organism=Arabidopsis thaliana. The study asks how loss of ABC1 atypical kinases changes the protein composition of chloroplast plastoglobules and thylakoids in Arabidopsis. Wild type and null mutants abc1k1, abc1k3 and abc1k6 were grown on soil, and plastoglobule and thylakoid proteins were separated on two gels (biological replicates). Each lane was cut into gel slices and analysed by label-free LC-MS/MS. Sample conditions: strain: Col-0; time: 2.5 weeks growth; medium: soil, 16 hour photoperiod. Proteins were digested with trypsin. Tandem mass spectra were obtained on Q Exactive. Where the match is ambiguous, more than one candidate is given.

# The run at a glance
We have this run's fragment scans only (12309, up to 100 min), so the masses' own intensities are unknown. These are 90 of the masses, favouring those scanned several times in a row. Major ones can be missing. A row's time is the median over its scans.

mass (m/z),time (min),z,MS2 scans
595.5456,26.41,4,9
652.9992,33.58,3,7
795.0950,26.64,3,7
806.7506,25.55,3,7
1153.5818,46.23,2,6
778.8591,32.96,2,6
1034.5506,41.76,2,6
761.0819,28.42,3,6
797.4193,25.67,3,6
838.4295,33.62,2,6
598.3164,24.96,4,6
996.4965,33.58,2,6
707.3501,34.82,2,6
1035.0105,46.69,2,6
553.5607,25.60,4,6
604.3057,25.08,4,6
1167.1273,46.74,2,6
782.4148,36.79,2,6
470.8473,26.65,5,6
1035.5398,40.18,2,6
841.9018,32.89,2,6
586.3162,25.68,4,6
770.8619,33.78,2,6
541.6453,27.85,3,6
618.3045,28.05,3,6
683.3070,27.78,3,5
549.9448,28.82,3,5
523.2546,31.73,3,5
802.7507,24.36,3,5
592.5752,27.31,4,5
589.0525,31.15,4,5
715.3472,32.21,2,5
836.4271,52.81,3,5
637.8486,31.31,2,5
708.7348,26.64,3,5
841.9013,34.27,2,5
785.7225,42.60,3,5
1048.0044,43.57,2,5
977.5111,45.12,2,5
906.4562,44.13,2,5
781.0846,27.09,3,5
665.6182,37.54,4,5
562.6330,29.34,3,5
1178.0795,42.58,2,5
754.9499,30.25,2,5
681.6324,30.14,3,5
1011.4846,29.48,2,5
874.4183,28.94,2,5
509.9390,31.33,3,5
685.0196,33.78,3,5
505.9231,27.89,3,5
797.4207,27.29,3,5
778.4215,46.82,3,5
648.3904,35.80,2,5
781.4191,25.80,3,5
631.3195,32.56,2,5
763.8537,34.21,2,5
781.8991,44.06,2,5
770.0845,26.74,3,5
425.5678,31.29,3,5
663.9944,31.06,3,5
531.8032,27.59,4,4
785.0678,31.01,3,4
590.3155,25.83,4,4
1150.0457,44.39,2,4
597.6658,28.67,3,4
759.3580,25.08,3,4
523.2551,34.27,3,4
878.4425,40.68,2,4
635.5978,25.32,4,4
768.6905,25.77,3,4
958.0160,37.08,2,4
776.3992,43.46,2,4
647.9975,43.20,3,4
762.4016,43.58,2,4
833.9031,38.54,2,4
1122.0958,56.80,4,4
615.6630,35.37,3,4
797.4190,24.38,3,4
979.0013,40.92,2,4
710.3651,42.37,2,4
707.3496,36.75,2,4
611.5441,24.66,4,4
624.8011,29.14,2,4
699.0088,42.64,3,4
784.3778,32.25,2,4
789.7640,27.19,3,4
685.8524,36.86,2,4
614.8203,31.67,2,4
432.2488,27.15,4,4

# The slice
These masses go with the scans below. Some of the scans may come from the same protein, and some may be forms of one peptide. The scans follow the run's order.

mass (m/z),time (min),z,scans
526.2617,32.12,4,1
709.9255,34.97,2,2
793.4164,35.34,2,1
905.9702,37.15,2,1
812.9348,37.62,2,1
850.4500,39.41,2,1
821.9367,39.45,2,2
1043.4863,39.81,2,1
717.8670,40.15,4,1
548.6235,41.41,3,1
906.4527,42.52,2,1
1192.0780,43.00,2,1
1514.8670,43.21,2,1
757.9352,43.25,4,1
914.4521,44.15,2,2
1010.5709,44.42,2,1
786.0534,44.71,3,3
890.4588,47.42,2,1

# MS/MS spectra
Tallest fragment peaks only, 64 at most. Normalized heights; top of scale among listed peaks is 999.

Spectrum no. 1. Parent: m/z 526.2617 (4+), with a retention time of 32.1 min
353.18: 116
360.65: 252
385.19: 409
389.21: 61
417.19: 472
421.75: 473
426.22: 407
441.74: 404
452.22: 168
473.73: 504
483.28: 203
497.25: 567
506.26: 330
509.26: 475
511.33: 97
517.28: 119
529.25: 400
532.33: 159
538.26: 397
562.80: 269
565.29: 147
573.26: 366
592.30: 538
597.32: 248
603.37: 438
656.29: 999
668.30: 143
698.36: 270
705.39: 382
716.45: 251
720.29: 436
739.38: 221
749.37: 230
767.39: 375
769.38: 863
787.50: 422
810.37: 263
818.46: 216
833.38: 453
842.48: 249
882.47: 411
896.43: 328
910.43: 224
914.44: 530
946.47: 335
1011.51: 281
Top candidate: FVVHNTSELELLM[Oxidation]M[Oxidation]HNR, near certain
Interpreted peaks:
  426.22 y3
  573.26 y4
  720.29 y5
  360.65 y5++
  833.38 y6
  417.19 y6++
  946.47 y7
  473.73 y7++
  538.26 y8++
  810.37 y13++
  483.28 b4
  597.32 b5
  698.36 b6
  914.44 b8
  509.26 y4-CH4SO
  769.38 y6-CH4SO
  385.19 y6-CH4SO++
  882.47 y7-CH4SO
  441.74 y7-CH4SO++
  1011.51 y8-CH4SO
  506.26 y8-CH4SO++
  529.25 y8-H2O++
  767.39 b7-H2O
  896.43 b8-H2O

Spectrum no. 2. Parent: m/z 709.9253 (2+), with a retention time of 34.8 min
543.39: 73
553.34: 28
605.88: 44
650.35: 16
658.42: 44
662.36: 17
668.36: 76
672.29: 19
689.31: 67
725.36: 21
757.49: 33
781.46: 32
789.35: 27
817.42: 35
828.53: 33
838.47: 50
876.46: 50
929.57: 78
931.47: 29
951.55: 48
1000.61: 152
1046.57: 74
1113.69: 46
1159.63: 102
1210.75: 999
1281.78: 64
Top candidate: HAPIATAVDIGILK, near certain
Interpreted peaks:
  543.39 y5
  658.42 y6
  757.49 y7
  828.53 y8
  929.57 y9
  1000.61 y10
  1113.69 y11
  1210.75 y12
  605.88 y12++
  1281.78 y13
  662.36 b7
  876.46 b9
  1046.57 b11

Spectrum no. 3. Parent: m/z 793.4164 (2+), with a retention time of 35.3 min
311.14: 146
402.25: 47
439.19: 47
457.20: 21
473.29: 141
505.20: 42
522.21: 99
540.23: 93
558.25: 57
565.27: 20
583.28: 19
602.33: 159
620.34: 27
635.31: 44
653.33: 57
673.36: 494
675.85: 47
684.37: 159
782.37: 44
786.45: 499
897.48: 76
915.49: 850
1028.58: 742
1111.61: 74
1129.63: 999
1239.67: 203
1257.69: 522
Top candidate: EAQQTLEIAEANLR, near certain
Interpreted peaks:
  402.25 y3
  473.29 y4
  602.33 y5
  673.36 y6
  786.45 y7
  915.49 y8
  1028.58 y9
  1129.63 y10
  1257.69 y11
  457.20 b4
  558.25 b5
  897.48 y8-H2O
  1111.61 y10-H2O
  1239.67 y11-H2O
  620.34 y11-H2O++
  684.37 y12-H2O++
  311.14 b3-H2O
  439.19 b4-H2O
  653.33 b6-H2O
  782.37 b7-H2O

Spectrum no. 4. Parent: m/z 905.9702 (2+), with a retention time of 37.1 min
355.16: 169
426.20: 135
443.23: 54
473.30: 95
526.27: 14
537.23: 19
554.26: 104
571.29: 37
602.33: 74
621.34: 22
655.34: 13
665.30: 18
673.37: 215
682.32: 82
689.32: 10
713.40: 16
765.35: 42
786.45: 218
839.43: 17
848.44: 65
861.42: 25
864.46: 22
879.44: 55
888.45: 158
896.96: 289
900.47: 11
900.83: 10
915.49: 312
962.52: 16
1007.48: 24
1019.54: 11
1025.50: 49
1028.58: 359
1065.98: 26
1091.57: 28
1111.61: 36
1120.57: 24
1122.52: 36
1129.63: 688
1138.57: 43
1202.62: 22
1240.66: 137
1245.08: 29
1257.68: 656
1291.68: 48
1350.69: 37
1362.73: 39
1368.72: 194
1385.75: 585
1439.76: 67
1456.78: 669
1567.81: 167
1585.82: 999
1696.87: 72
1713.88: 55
Against scan 3, this peptide measures about 225.11 Da heavier. Recurring here: scan 3's y5, y6, y7, y8, y9, y10 and y11. Moved by the same mass: scan 3's b4 to 682.32 (b6 here).
Top candidate: PQEAQQTLEIAEANLR, near certain
Interpreted peaks:
  602.33 y5
  673.37 y6
  786.45 y7
  915.49 y8
  1028.58 y9
  1129.63 y10
  1257.68 y11
  1385.75 y12
  1456.78 y13
  1585.82 y14
  1713.88 y15
  355.16 b3
  426.20 b4
  554.26 b5
  682.32 b6
  1025.50 b9
  1138.57 b10
  1111.61 y10-H2O
  1240.66 y11-NH3
  1368.72 y12-NH3
  1439.76 y13-NH3
  1567.81 y14-H2O
  1696.87 y15-NH3
  848.44 y15-H2O++
  665.30 b6-NH3
  1007.48 b9-H2O
  1120.57 b10-H2O
  896.96 parent-H2O++

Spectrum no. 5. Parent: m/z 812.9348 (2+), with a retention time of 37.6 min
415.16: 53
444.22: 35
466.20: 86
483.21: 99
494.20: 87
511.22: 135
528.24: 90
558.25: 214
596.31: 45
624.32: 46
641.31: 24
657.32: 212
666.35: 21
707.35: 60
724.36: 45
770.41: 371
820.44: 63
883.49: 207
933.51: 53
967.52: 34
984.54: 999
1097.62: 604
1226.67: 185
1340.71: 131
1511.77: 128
Top candidate: IGNNEITILVND[Dehydrated]AEK, likely or IGNNEITILVNDAE[Dehydrated]K, long shot
Interpreted peaks under the best match:
  444.22 y4
  558.25 y5
  657.32 y6
  770.41 y7
  883.49 y8
  984.54 y9
  1097.62 y10
  1226.67 y11
  1340.71 y12
  1511.77 y14
  528.24 b5
  967.52 y9-NH3
  511.22 b5-NH3
  724.36 b7-H2O
  415.16 int(GNNE)

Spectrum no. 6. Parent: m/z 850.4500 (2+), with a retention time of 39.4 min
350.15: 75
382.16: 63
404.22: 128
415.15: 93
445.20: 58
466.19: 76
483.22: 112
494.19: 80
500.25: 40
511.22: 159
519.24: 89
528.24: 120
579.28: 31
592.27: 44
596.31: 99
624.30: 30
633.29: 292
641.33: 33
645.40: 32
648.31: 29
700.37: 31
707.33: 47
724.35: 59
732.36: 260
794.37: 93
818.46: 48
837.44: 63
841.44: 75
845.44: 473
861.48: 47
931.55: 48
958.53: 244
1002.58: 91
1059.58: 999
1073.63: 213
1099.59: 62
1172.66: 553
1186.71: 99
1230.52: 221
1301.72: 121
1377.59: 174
Top candidate: IGNNEITILVNDAE[Carbamidomethyl]K, toss-up or IGNNEITILVNDAEK[Carbamidomethyl], long shot
Interpreted peaks under the best match:
  519.24 y4
  633.29 y5
  732.36 y6
  845.44 y7
  958.53 y8
  1059.58 y9
  1172.66 y10
  528.24 b5
  641.33 b6
  511.22 b5-NH3
  624.30 b6-NH3
  500.25 a5
  841.44 parent-H2O++

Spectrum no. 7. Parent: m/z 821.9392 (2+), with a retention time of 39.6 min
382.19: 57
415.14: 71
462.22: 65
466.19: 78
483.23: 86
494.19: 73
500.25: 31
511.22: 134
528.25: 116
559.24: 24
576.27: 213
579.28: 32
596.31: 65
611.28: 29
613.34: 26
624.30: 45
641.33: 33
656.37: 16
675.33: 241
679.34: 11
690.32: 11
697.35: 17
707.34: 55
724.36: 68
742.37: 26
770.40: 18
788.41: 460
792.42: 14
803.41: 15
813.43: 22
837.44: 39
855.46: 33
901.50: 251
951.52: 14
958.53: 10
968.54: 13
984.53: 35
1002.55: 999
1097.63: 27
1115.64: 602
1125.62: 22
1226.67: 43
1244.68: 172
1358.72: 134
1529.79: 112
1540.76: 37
Top candidate: IGNNEITILVNDAEK, near certain
Interpreted peaks:
  462.22 y4
  576.27 y5
  675.33 y6
  788.41 y7
  901.50 y8
  1002.55 y9
  1115.64 y10
  1244.68 y11
  1358.72 y12
  1529.79 y14
  528.25 b5
  641.33 b6
  742.37 b7
  855.46 b8
  968.54 b9
  559.24 y5-NH3
  770.40 y7-H2O
  984.53 y9-H2O
  1097.63 y10-H2O
  1226.67 y11-H2O
  511.22 b5-NH3
  624.30 b6-NH3
  724.36 b7-H2O
  837.44 b8-H2O
  951.52 b9-NH3
  500.25 a5
  813.43 parent-NH3++

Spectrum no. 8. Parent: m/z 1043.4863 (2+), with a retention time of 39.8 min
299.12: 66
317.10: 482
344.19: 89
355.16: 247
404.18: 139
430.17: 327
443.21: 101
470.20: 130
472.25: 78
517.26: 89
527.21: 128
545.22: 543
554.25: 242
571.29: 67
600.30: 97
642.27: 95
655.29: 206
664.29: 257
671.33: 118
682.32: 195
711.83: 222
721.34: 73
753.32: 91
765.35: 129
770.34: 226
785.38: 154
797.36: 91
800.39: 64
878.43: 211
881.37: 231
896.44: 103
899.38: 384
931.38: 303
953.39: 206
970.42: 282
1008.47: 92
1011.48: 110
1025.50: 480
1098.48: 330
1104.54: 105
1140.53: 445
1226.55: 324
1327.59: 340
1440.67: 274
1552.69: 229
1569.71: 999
Top candidate: NSDIDPQEAQQTLEIAEAN, near certain
Interpreted peaks:
  404.18 y4
  517.26 y5
  545.22 b5
  642.27 b6
  770.34 b7
  899.38 b8
  970.42 b9
  1098.48 b10
  1226.55 b11
  1327.59 b12
  1440.67 b13
  1569.71 b14
  527.21 b5-H2O
  753.32 b7-NH3
  881.37 b8-H2O
  953.39 b9-NH3
  1552.69 b14-NH3
  472.25 int(QTLE)
  682.32 int(PQEAQQ)

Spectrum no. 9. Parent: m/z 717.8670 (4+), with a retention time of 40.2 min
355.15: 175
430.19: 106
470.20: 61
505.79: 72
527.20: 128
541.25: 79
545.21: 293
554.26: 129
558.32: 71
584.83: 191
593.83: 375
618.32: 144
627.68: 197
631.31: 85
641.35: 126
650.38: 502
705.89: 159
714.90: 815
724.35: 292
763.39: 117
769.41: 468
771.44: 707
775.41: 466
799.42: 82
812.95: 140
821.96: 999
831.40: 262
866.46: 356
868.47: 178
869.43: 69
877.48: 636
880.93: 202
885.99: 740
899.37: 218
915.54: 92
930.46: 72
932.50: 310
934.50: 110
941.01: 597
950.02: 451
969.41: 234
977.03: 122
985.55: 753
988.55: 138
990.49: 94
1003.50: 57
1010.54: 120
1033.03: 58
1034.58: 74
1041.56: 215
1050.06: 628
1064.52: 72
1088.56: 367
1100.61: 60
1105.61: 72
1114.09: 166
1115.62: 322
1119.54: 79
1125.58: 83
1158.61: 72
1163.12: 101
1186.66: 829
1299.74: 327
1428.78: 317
Relative to scan 8, the neutral mass is about 782.48 Da heavier. Shared peaks include scan 8's b8. Shifted by that mass: scan 8's y4 to 1186.66 (y11 here), y5 to 1299.74 (y12 here).
Top candidate: NSDIDPQEAQQTLEIAEANLRKAEGK, near certain
Interpreted peaks:
  915.54 y8
  1115.62 y10
  558.32 y10++
  1186.66 y11
  593.83 y11++
  1299.74 y12
  650.38 y12++
  1428.78 y13
  714.90 y13++
  771.44 y14++
  821.96 y15++
  885.99 y16++
  950.02 y17++
  985.55 y18++
  1050.06 y19++
  1114.09 y20++
  775.41 y21+++
  430.19 b4
  899.37 b8
  584.83 y11-H2O++
  705.89 y13-H2O++
  812.95 y15-H2O++
  877.48 y16-NH3++
  941.01 y17-H2O++
  977.03 y18-NH3++
  1041.56 y19-NH3++
  527.20 b5-H2O
  554.26 int(PQEAQ)

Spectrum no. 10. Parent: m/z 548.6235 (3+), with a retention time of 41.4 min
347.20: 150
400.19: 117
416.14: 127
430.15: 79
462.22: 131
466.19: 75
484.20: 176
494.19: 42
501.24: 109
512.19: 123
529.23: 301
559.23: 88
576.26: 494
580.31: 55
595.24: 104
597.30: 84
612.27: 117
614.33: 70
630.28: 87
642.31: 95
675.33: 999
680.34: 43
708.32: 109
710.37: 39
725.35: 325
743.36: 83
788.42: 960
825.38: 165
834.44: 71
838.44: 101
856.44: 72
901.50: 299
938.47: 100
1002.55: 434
Compared with scan 7, the neutral mass is about 0.98 Da heavier. Recurring here: that scan's y4, y5, y6, y7, y8 and y9. Moved by the same mass: that scan's b5 to 529.23, b6 to 642.31, b7 to 743.36, b8 to 856.44.
Top candidate: IGNN[Deamidated]EITILVNDAEK, toss-up or IGN[Deamidated]NEITILVNDAEK, toss-up
Interpreted peaks under the best match:
  347.20 y3
  462.22 y4
  576.26 y5
  675.33 y6
  788.42 y7
  901.50 y8
  1002.55 y9
  400.19 b4
  529.23 b5
  642.31 b6
  743.36 b7
  856.44 b8
  559.23 y5-NH3
  614.33 y11-NH3++
  725.35 b7-H2O
  838.44 b8-H2O

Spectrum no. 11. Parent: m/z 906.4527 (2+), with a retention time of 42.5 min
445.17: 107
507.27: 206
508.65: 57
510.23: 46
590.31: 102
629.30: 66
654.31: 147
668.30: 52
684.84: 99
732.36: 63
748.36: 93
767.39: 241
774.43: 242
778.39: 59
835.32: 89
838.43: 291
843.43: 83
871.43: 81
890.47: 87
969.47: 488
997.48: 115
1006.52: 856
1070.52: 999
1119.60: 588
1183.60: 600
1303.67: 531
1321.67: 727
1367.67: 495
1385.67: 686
Top candidate: LANQW[Oxidation]LTMALM[Oxidation]GGFAR, very likely
Interpreted peaks:
  507.27 y5
  654.31 y6
  767.39 y7
  838.43 y8
  969.47 y9
  1070.52 y10
  1183.60 y11
  1385.67 y12
  629.30 b5
  843.43 b7
  590.31 y6-CH4SO
  774.43 y8-CH4SO
  1006.52 y10-CH4SO
  1119.60 y11-CH4SO
  1321.67 y12-CH4SO
  1367.67 y12-H2O

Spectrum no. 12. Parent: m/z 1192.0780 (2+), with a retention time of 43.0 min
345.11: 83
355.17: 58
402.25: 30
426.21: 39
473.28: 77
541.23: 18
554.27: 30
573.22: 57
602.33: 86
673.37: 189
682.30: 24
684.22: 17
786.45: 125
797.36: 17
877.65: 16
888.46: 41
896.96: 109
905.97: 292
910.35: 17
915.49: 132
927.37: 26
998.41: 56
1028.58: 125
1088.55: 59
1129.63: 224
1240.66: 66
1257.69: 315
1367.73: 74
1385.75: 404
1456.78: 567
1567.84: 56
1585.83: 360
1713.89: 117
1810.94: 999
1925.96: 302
Against scan 4, the neutral mass is about 572.22 Da heavier. Recurring here: scan 4's y8, y9, y10, y11, y12, y13, y14 and y15. Shifted by that mass: scan 4's b3 to 927.37 (b8 here), b4 to 998.41 (b9 here).
Top candidate: NS[Formyl]DIDPQEAQQTLEIAEANLR, toss-up or [Formyl]-NSDIDPQEAQQTLEIAEANLR, long shot
Interpreted peaks under the best match:
  402.25 y3
  473.28 y4
  602.33 y5
  673.37 y6
  786.45 y7
  915.49 y8
  1028.58 y9
  1129.63 y10
  1257.69 y11
  1385.75 y12
  1456.78 y13
  1585.83 y14
  1713.89 y15
  1810.94 y16
  905.97 y16++
  1925.96 y17
  345.11 b3
  573.22 b5
  927.37 b8
  998.41 b9
  1240.66 y11-NH3
  1367.73 y12-H2O
  896.96 y16-H2O++
  910.35 b8-NH3

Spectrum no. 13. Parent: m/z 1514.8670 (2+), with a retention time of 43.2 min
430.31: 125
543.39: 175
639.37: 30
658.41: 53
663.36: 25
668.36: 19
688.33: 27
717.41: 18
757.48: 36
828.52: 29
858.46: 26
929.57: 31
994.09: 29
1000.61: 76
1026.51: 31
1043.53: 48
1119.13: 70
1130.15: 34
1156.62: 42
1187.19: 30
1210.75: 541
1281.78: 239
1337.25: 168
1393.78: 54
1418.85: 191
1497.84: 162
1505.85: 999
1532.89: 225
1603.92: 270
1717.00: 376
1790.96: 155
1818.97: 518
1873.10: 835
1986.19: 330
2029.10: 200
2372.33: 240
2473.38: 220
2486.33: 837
Compared with scan 2, this peptide measures about 1609.88 Da heavier. The peaks in common include that scan's y5, y6, y7, y8, y9, y10, y12 and y13. Shifted by that mass: scan 2's b9 to 2486.33 (b25 here).
Top candidate: EIILSTNSGQIGVLANHAPIATAVDIGILK, near certain
Interpreted peaks:
  430.31 y4
  543.39 y5
  658.41 y6
  757.48 y7
  828.52 y8
  929.57 y9
  1000.61 y10
  1210.75 y12
  1281.78 y13
  1418.85 y14
  1532.89 y15
  1603.92 y16
  1717.00 y17
  1873.10 y19
  1986.19 y20
  2372.33 y24
  2473.38 y25
  1337.25 y27++
  1393.78 y28++
  858.46 b8
  1043.53 b10
  1156.62 b11
  1818.97 b18
  2029.10 b20
  2486.33 b25
  639.37 b6-H2O
  1026.51 b10-NH3
  1505.85 parent-H2O++

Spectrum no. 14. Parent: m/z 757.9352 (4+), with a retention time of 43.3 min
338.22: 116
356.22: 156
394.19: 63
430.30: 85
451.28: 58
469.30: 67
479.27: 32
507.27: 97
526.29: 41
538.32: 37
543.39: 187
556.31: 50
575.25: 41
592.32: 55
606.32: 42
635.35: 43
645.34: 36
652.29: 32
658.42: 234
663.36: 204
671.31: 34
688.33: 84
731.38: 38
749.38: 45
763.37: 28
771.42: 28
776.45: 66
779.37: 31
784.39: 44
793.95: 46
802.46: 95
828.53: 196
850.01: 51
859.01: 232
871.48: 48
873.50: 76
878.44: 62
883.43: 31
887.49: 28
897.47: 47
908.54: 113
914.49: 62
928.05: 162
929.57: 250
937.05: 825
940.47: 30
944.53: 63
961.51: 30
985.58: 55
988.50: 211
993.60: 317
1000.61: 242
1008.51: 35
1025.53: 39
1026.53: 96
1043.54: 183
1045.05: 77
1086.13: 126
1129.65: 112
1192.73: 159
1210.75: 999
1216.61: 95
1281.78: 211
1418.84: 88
Same neutral mass as scan 13, in a different charge state and at about the same time. Recurring here: scan 13's y5, y6, y8, y9, y10, y12, y13 and y14.
Top candidate: EIILSTNSGQIGVLANHAPIATAVDIGILK, near certain
Interpreted peaks:
  430.30 y4
  543.39 y5
  658.42 y6
  828.53 y8
  929.57 y9
  1000.61 y10
  1210.75 y12
  1281.78 y13
  1418.84 y14
  802.46 y16++
  859.01 y17++
  908.54 y18++
  937.05 y19++
  993.60 y20++
  1086.13 y22++
  1129.65 y23++
  356.22 b3
  469.30 b4
  771.42 b7
  1043.54 b10
  1192.73 y12-H2O
  793.95 y16-NH3++
  850.01 y17-H2O++
  928.05 y19-H2O++
  538.32 b5-H2O
  897.47 b9-H2O
  1025.53 b10-H2O
  1026.53 b10-NH3
  394.19 int(ANHA)

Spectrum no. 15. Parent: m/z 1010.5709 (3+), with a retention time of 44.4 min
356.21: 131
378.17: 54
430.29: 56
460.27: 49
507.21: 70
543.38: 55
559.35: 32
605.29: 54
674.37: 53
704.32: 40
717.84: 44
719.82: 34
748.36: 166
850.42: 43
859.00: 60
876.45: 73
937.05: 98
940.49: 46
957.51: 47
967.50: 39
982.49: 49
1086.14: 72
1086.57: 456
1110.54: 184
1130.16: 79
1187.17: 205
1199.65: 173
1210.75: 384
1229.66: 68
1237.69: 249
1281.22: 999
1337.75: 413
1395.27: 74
Compared with scan 13, this peptide measures about 0.97 Da heavier. Recurring here: that scan's y4, y5 and y12. Moved by the same mass, divided by the ion's charge: scan 13's y27++ to 1337.75.
Top candidate: EIILSTN[Deamidated]SGQIGVLANHAPIATAVDIGILK, likely or EIILSTNSGQ[Deamidated]IGVLANHAPIATAVDIGILK, long shot
Interpreted peaks under the best match:
  430.29 y4
  543.38 y5
  1210.75 y12
  859.00 y17++
  937.05 y19++
  1086.14 y22++
  1187.17 y24++
  1237.69 y25++
  1281.22 y26++
  1337.75 y27++

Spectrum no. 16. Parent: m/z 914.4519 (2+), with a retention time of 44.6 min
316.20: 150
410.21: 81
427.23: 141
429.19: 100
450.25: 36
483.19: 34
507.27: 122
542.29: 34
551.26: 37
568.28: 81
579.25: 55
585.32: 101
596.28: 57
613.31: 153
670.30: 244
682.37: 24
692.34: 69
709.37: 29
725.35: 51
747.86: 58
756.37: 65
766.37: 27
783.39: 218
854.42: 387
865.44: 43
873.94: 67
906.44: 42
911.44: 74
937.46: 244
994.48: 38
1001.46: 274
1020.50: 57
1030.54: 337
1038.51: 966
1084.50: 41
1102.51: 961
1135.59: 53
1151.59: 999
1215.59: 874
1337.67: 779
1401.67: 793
Compared with scan 11, the neutral mass is about 16.00 Da heavier. Recurring here: that scan's y5. Moved by the same mass: scan 11's y6 to 670.30, y7 to 783.39, y8 to 854.42, y12 to 1401.67.
Top candidate: LANQWLTM[Oxidation]ALM[Dioxidation]GGFAR, very likely
Interpreted peaks:
  450.25 y4
  507.27 y5
  670.30 y6
  783.39 y7
  854.42 y8
  1001.46 y9
  1102.51 y10
  1215.59 y11
  1401.67 y12
  427.23 b4
  613.31 b5
  766.37 y7-NH3
  937.46 y9-CH4SO
  1038.51 y10-CH4SO
  1084.50 y10-H2O
  1151.59 y11-CH4SO
  1337.67 y12-CH4SO
  692.34 y12-H2O++
  756.37 y13-H2O++
  410.21 b4-NH3
  596.28 b5-NH3
  709.37 b6-NH3
  585.32 a5
  429.19 int(NQW)

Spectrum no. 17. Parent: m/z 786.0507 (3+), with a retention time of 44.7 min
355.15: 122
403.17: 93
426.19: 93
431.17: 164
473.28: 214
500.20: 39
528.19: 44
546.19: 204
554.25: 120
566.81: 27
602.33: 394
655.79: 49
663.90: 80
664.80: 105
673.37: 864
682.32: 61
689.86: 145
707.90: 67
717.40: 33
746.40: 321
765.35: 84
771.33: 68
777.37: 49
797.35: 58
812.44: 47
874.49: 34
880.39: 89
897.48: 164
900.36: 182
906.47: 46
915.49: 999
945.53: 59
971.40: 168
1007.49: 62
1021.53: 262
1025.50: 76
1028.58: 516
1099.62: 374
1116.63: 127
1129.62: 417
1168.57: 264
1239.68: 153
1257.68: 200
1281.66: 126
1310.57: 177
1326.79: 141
Compared with scan 4, the neutral mass is about 545.20 Da heavier. The peaks in common include that scan's y5, y6, y8, y9, y10 and y11. Shifted by that mass: that scan's b3 to 900.36 (b8 here), b4 to 971.40 (b9 here).
Top candidate: N[Deamidated]SDIDPQEAQQTLEIAEANLR, likely or NSDIDPQ[Deamidated]EAQQTLEIAEANLR, long shot
Interpreted peaks under the best match:
  473.28 y4
  602.33 y5
  673.37 y6
  915.49 y8
  1028.58 y9
  1129.62 y10
  1257.68 y11
  771.33 b7
  900.36 b8
  971.40 b9
  897.48 y8-H2O
  1239.68 y11-H2O
  528.19 b5-H2O
  1310.57 b12-H2O
  682.32 int(PQEAQQ)

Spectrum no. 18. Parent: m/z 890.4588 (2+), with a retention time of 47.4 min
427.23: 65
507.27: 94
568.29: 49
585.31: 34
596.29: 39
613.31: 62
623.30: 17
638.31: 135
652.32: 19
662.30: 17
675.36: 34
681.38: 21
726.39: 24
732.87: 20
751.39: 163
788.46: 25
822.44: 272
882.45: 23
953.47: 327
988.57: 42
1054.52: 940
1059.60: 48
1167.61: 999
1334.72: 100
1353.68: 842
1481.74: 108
Against scan 16, this peptide measures about 47.99 Da lighter. The peaks in common include scan 16's b4, b5 and y5. Moved by the same mass: scan 16's y9 to 953.47, y10 to 1054.52, y11 to 1167.61, y12 to 1353.68.
Top candidate: LANQWLTMALMGGFAR, near certain
Interpreted peaks:
  507.27 y5
  638.31 y6
  751.39 y7
  822.44 y8
  953.47 y9
  1054.52 y10
  1167.61 y11
  1353.68 y12
  1481.74 y13
  427.23 b4
  613.31 b5
  726.39 b6
  732.87 y13-NH3++
  596.29 b5-NH3
  585.31 a5

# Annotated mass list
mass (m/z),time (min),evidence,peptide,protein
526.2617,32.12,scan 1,FVVHNTSELELLM[Oxidation]M[Oxidation]HNR,RPL32A
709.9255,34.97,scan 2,HAPIATAVDIGILK,atpE
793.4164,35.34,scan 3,EAQQTLEIAEANLR,atpE
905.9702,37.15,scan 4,PQEAQQTLEIAEANLR,atpE
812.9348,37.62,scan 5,IGNNEITILVND[Dehydrated]AEK (site uncertain),atpE
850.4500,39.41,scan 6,IGNNEITILVNDAE[Carbamidomethyl]K (only a guess),"atpE, if the peptide is right"
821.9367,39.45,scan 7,IGNNEITILVNDAEK,atpE
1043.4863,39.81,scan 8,NSDIDPQEAQQTLEIAEAN,atpE
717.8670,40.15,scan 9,NSDIDPQEAQQTLEIAEANLRKAEGK,atpE
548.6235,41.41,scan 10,IGNN[Deamidated]EITILVNDAEK (site uncertain),atpE
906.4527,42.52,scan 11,LANQW[Oxidation]LTMALM[Oxidation]GGFAR,atpE
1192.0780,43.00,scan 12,NS[Formyl]DIDPQEAQQTLEIAEANLR (site uncertain),atpE
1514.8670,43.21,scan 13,EIILSTNSGQIGVLANHAPIATAVDIGILK,atpE
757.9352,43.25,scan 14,EIILSTNSGQIGVLANHAPIATAVDIGILK,atpE
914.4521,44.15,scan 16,LANQWLTM[Oxidation]ALM[Dioxidation]GGFAR,atpE
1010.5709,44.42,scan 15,EIILSTN[Deamidated]SGQIGVLANHAPIATAVDIGILK (site uncertain),atpE
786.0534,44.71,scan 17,N[Deamidated]SDIDPQEAQQTLEIAEANLR (site uncertain),atpE
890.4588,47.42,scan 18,LANQWLTMALMGGFAR,atpE

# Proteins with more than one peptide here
- Scans 2, 3, 4, 5, 7, 8, 9, 10, 11, 12, 13, 14, 15, 16, 17 and 18: 9 peptides of ATP synthase epsilon chain, chloroplastic (atpE, P09468). These scans cover residues 21-50 and 53-109 of its 132 residues. Scan 6 may belong here too.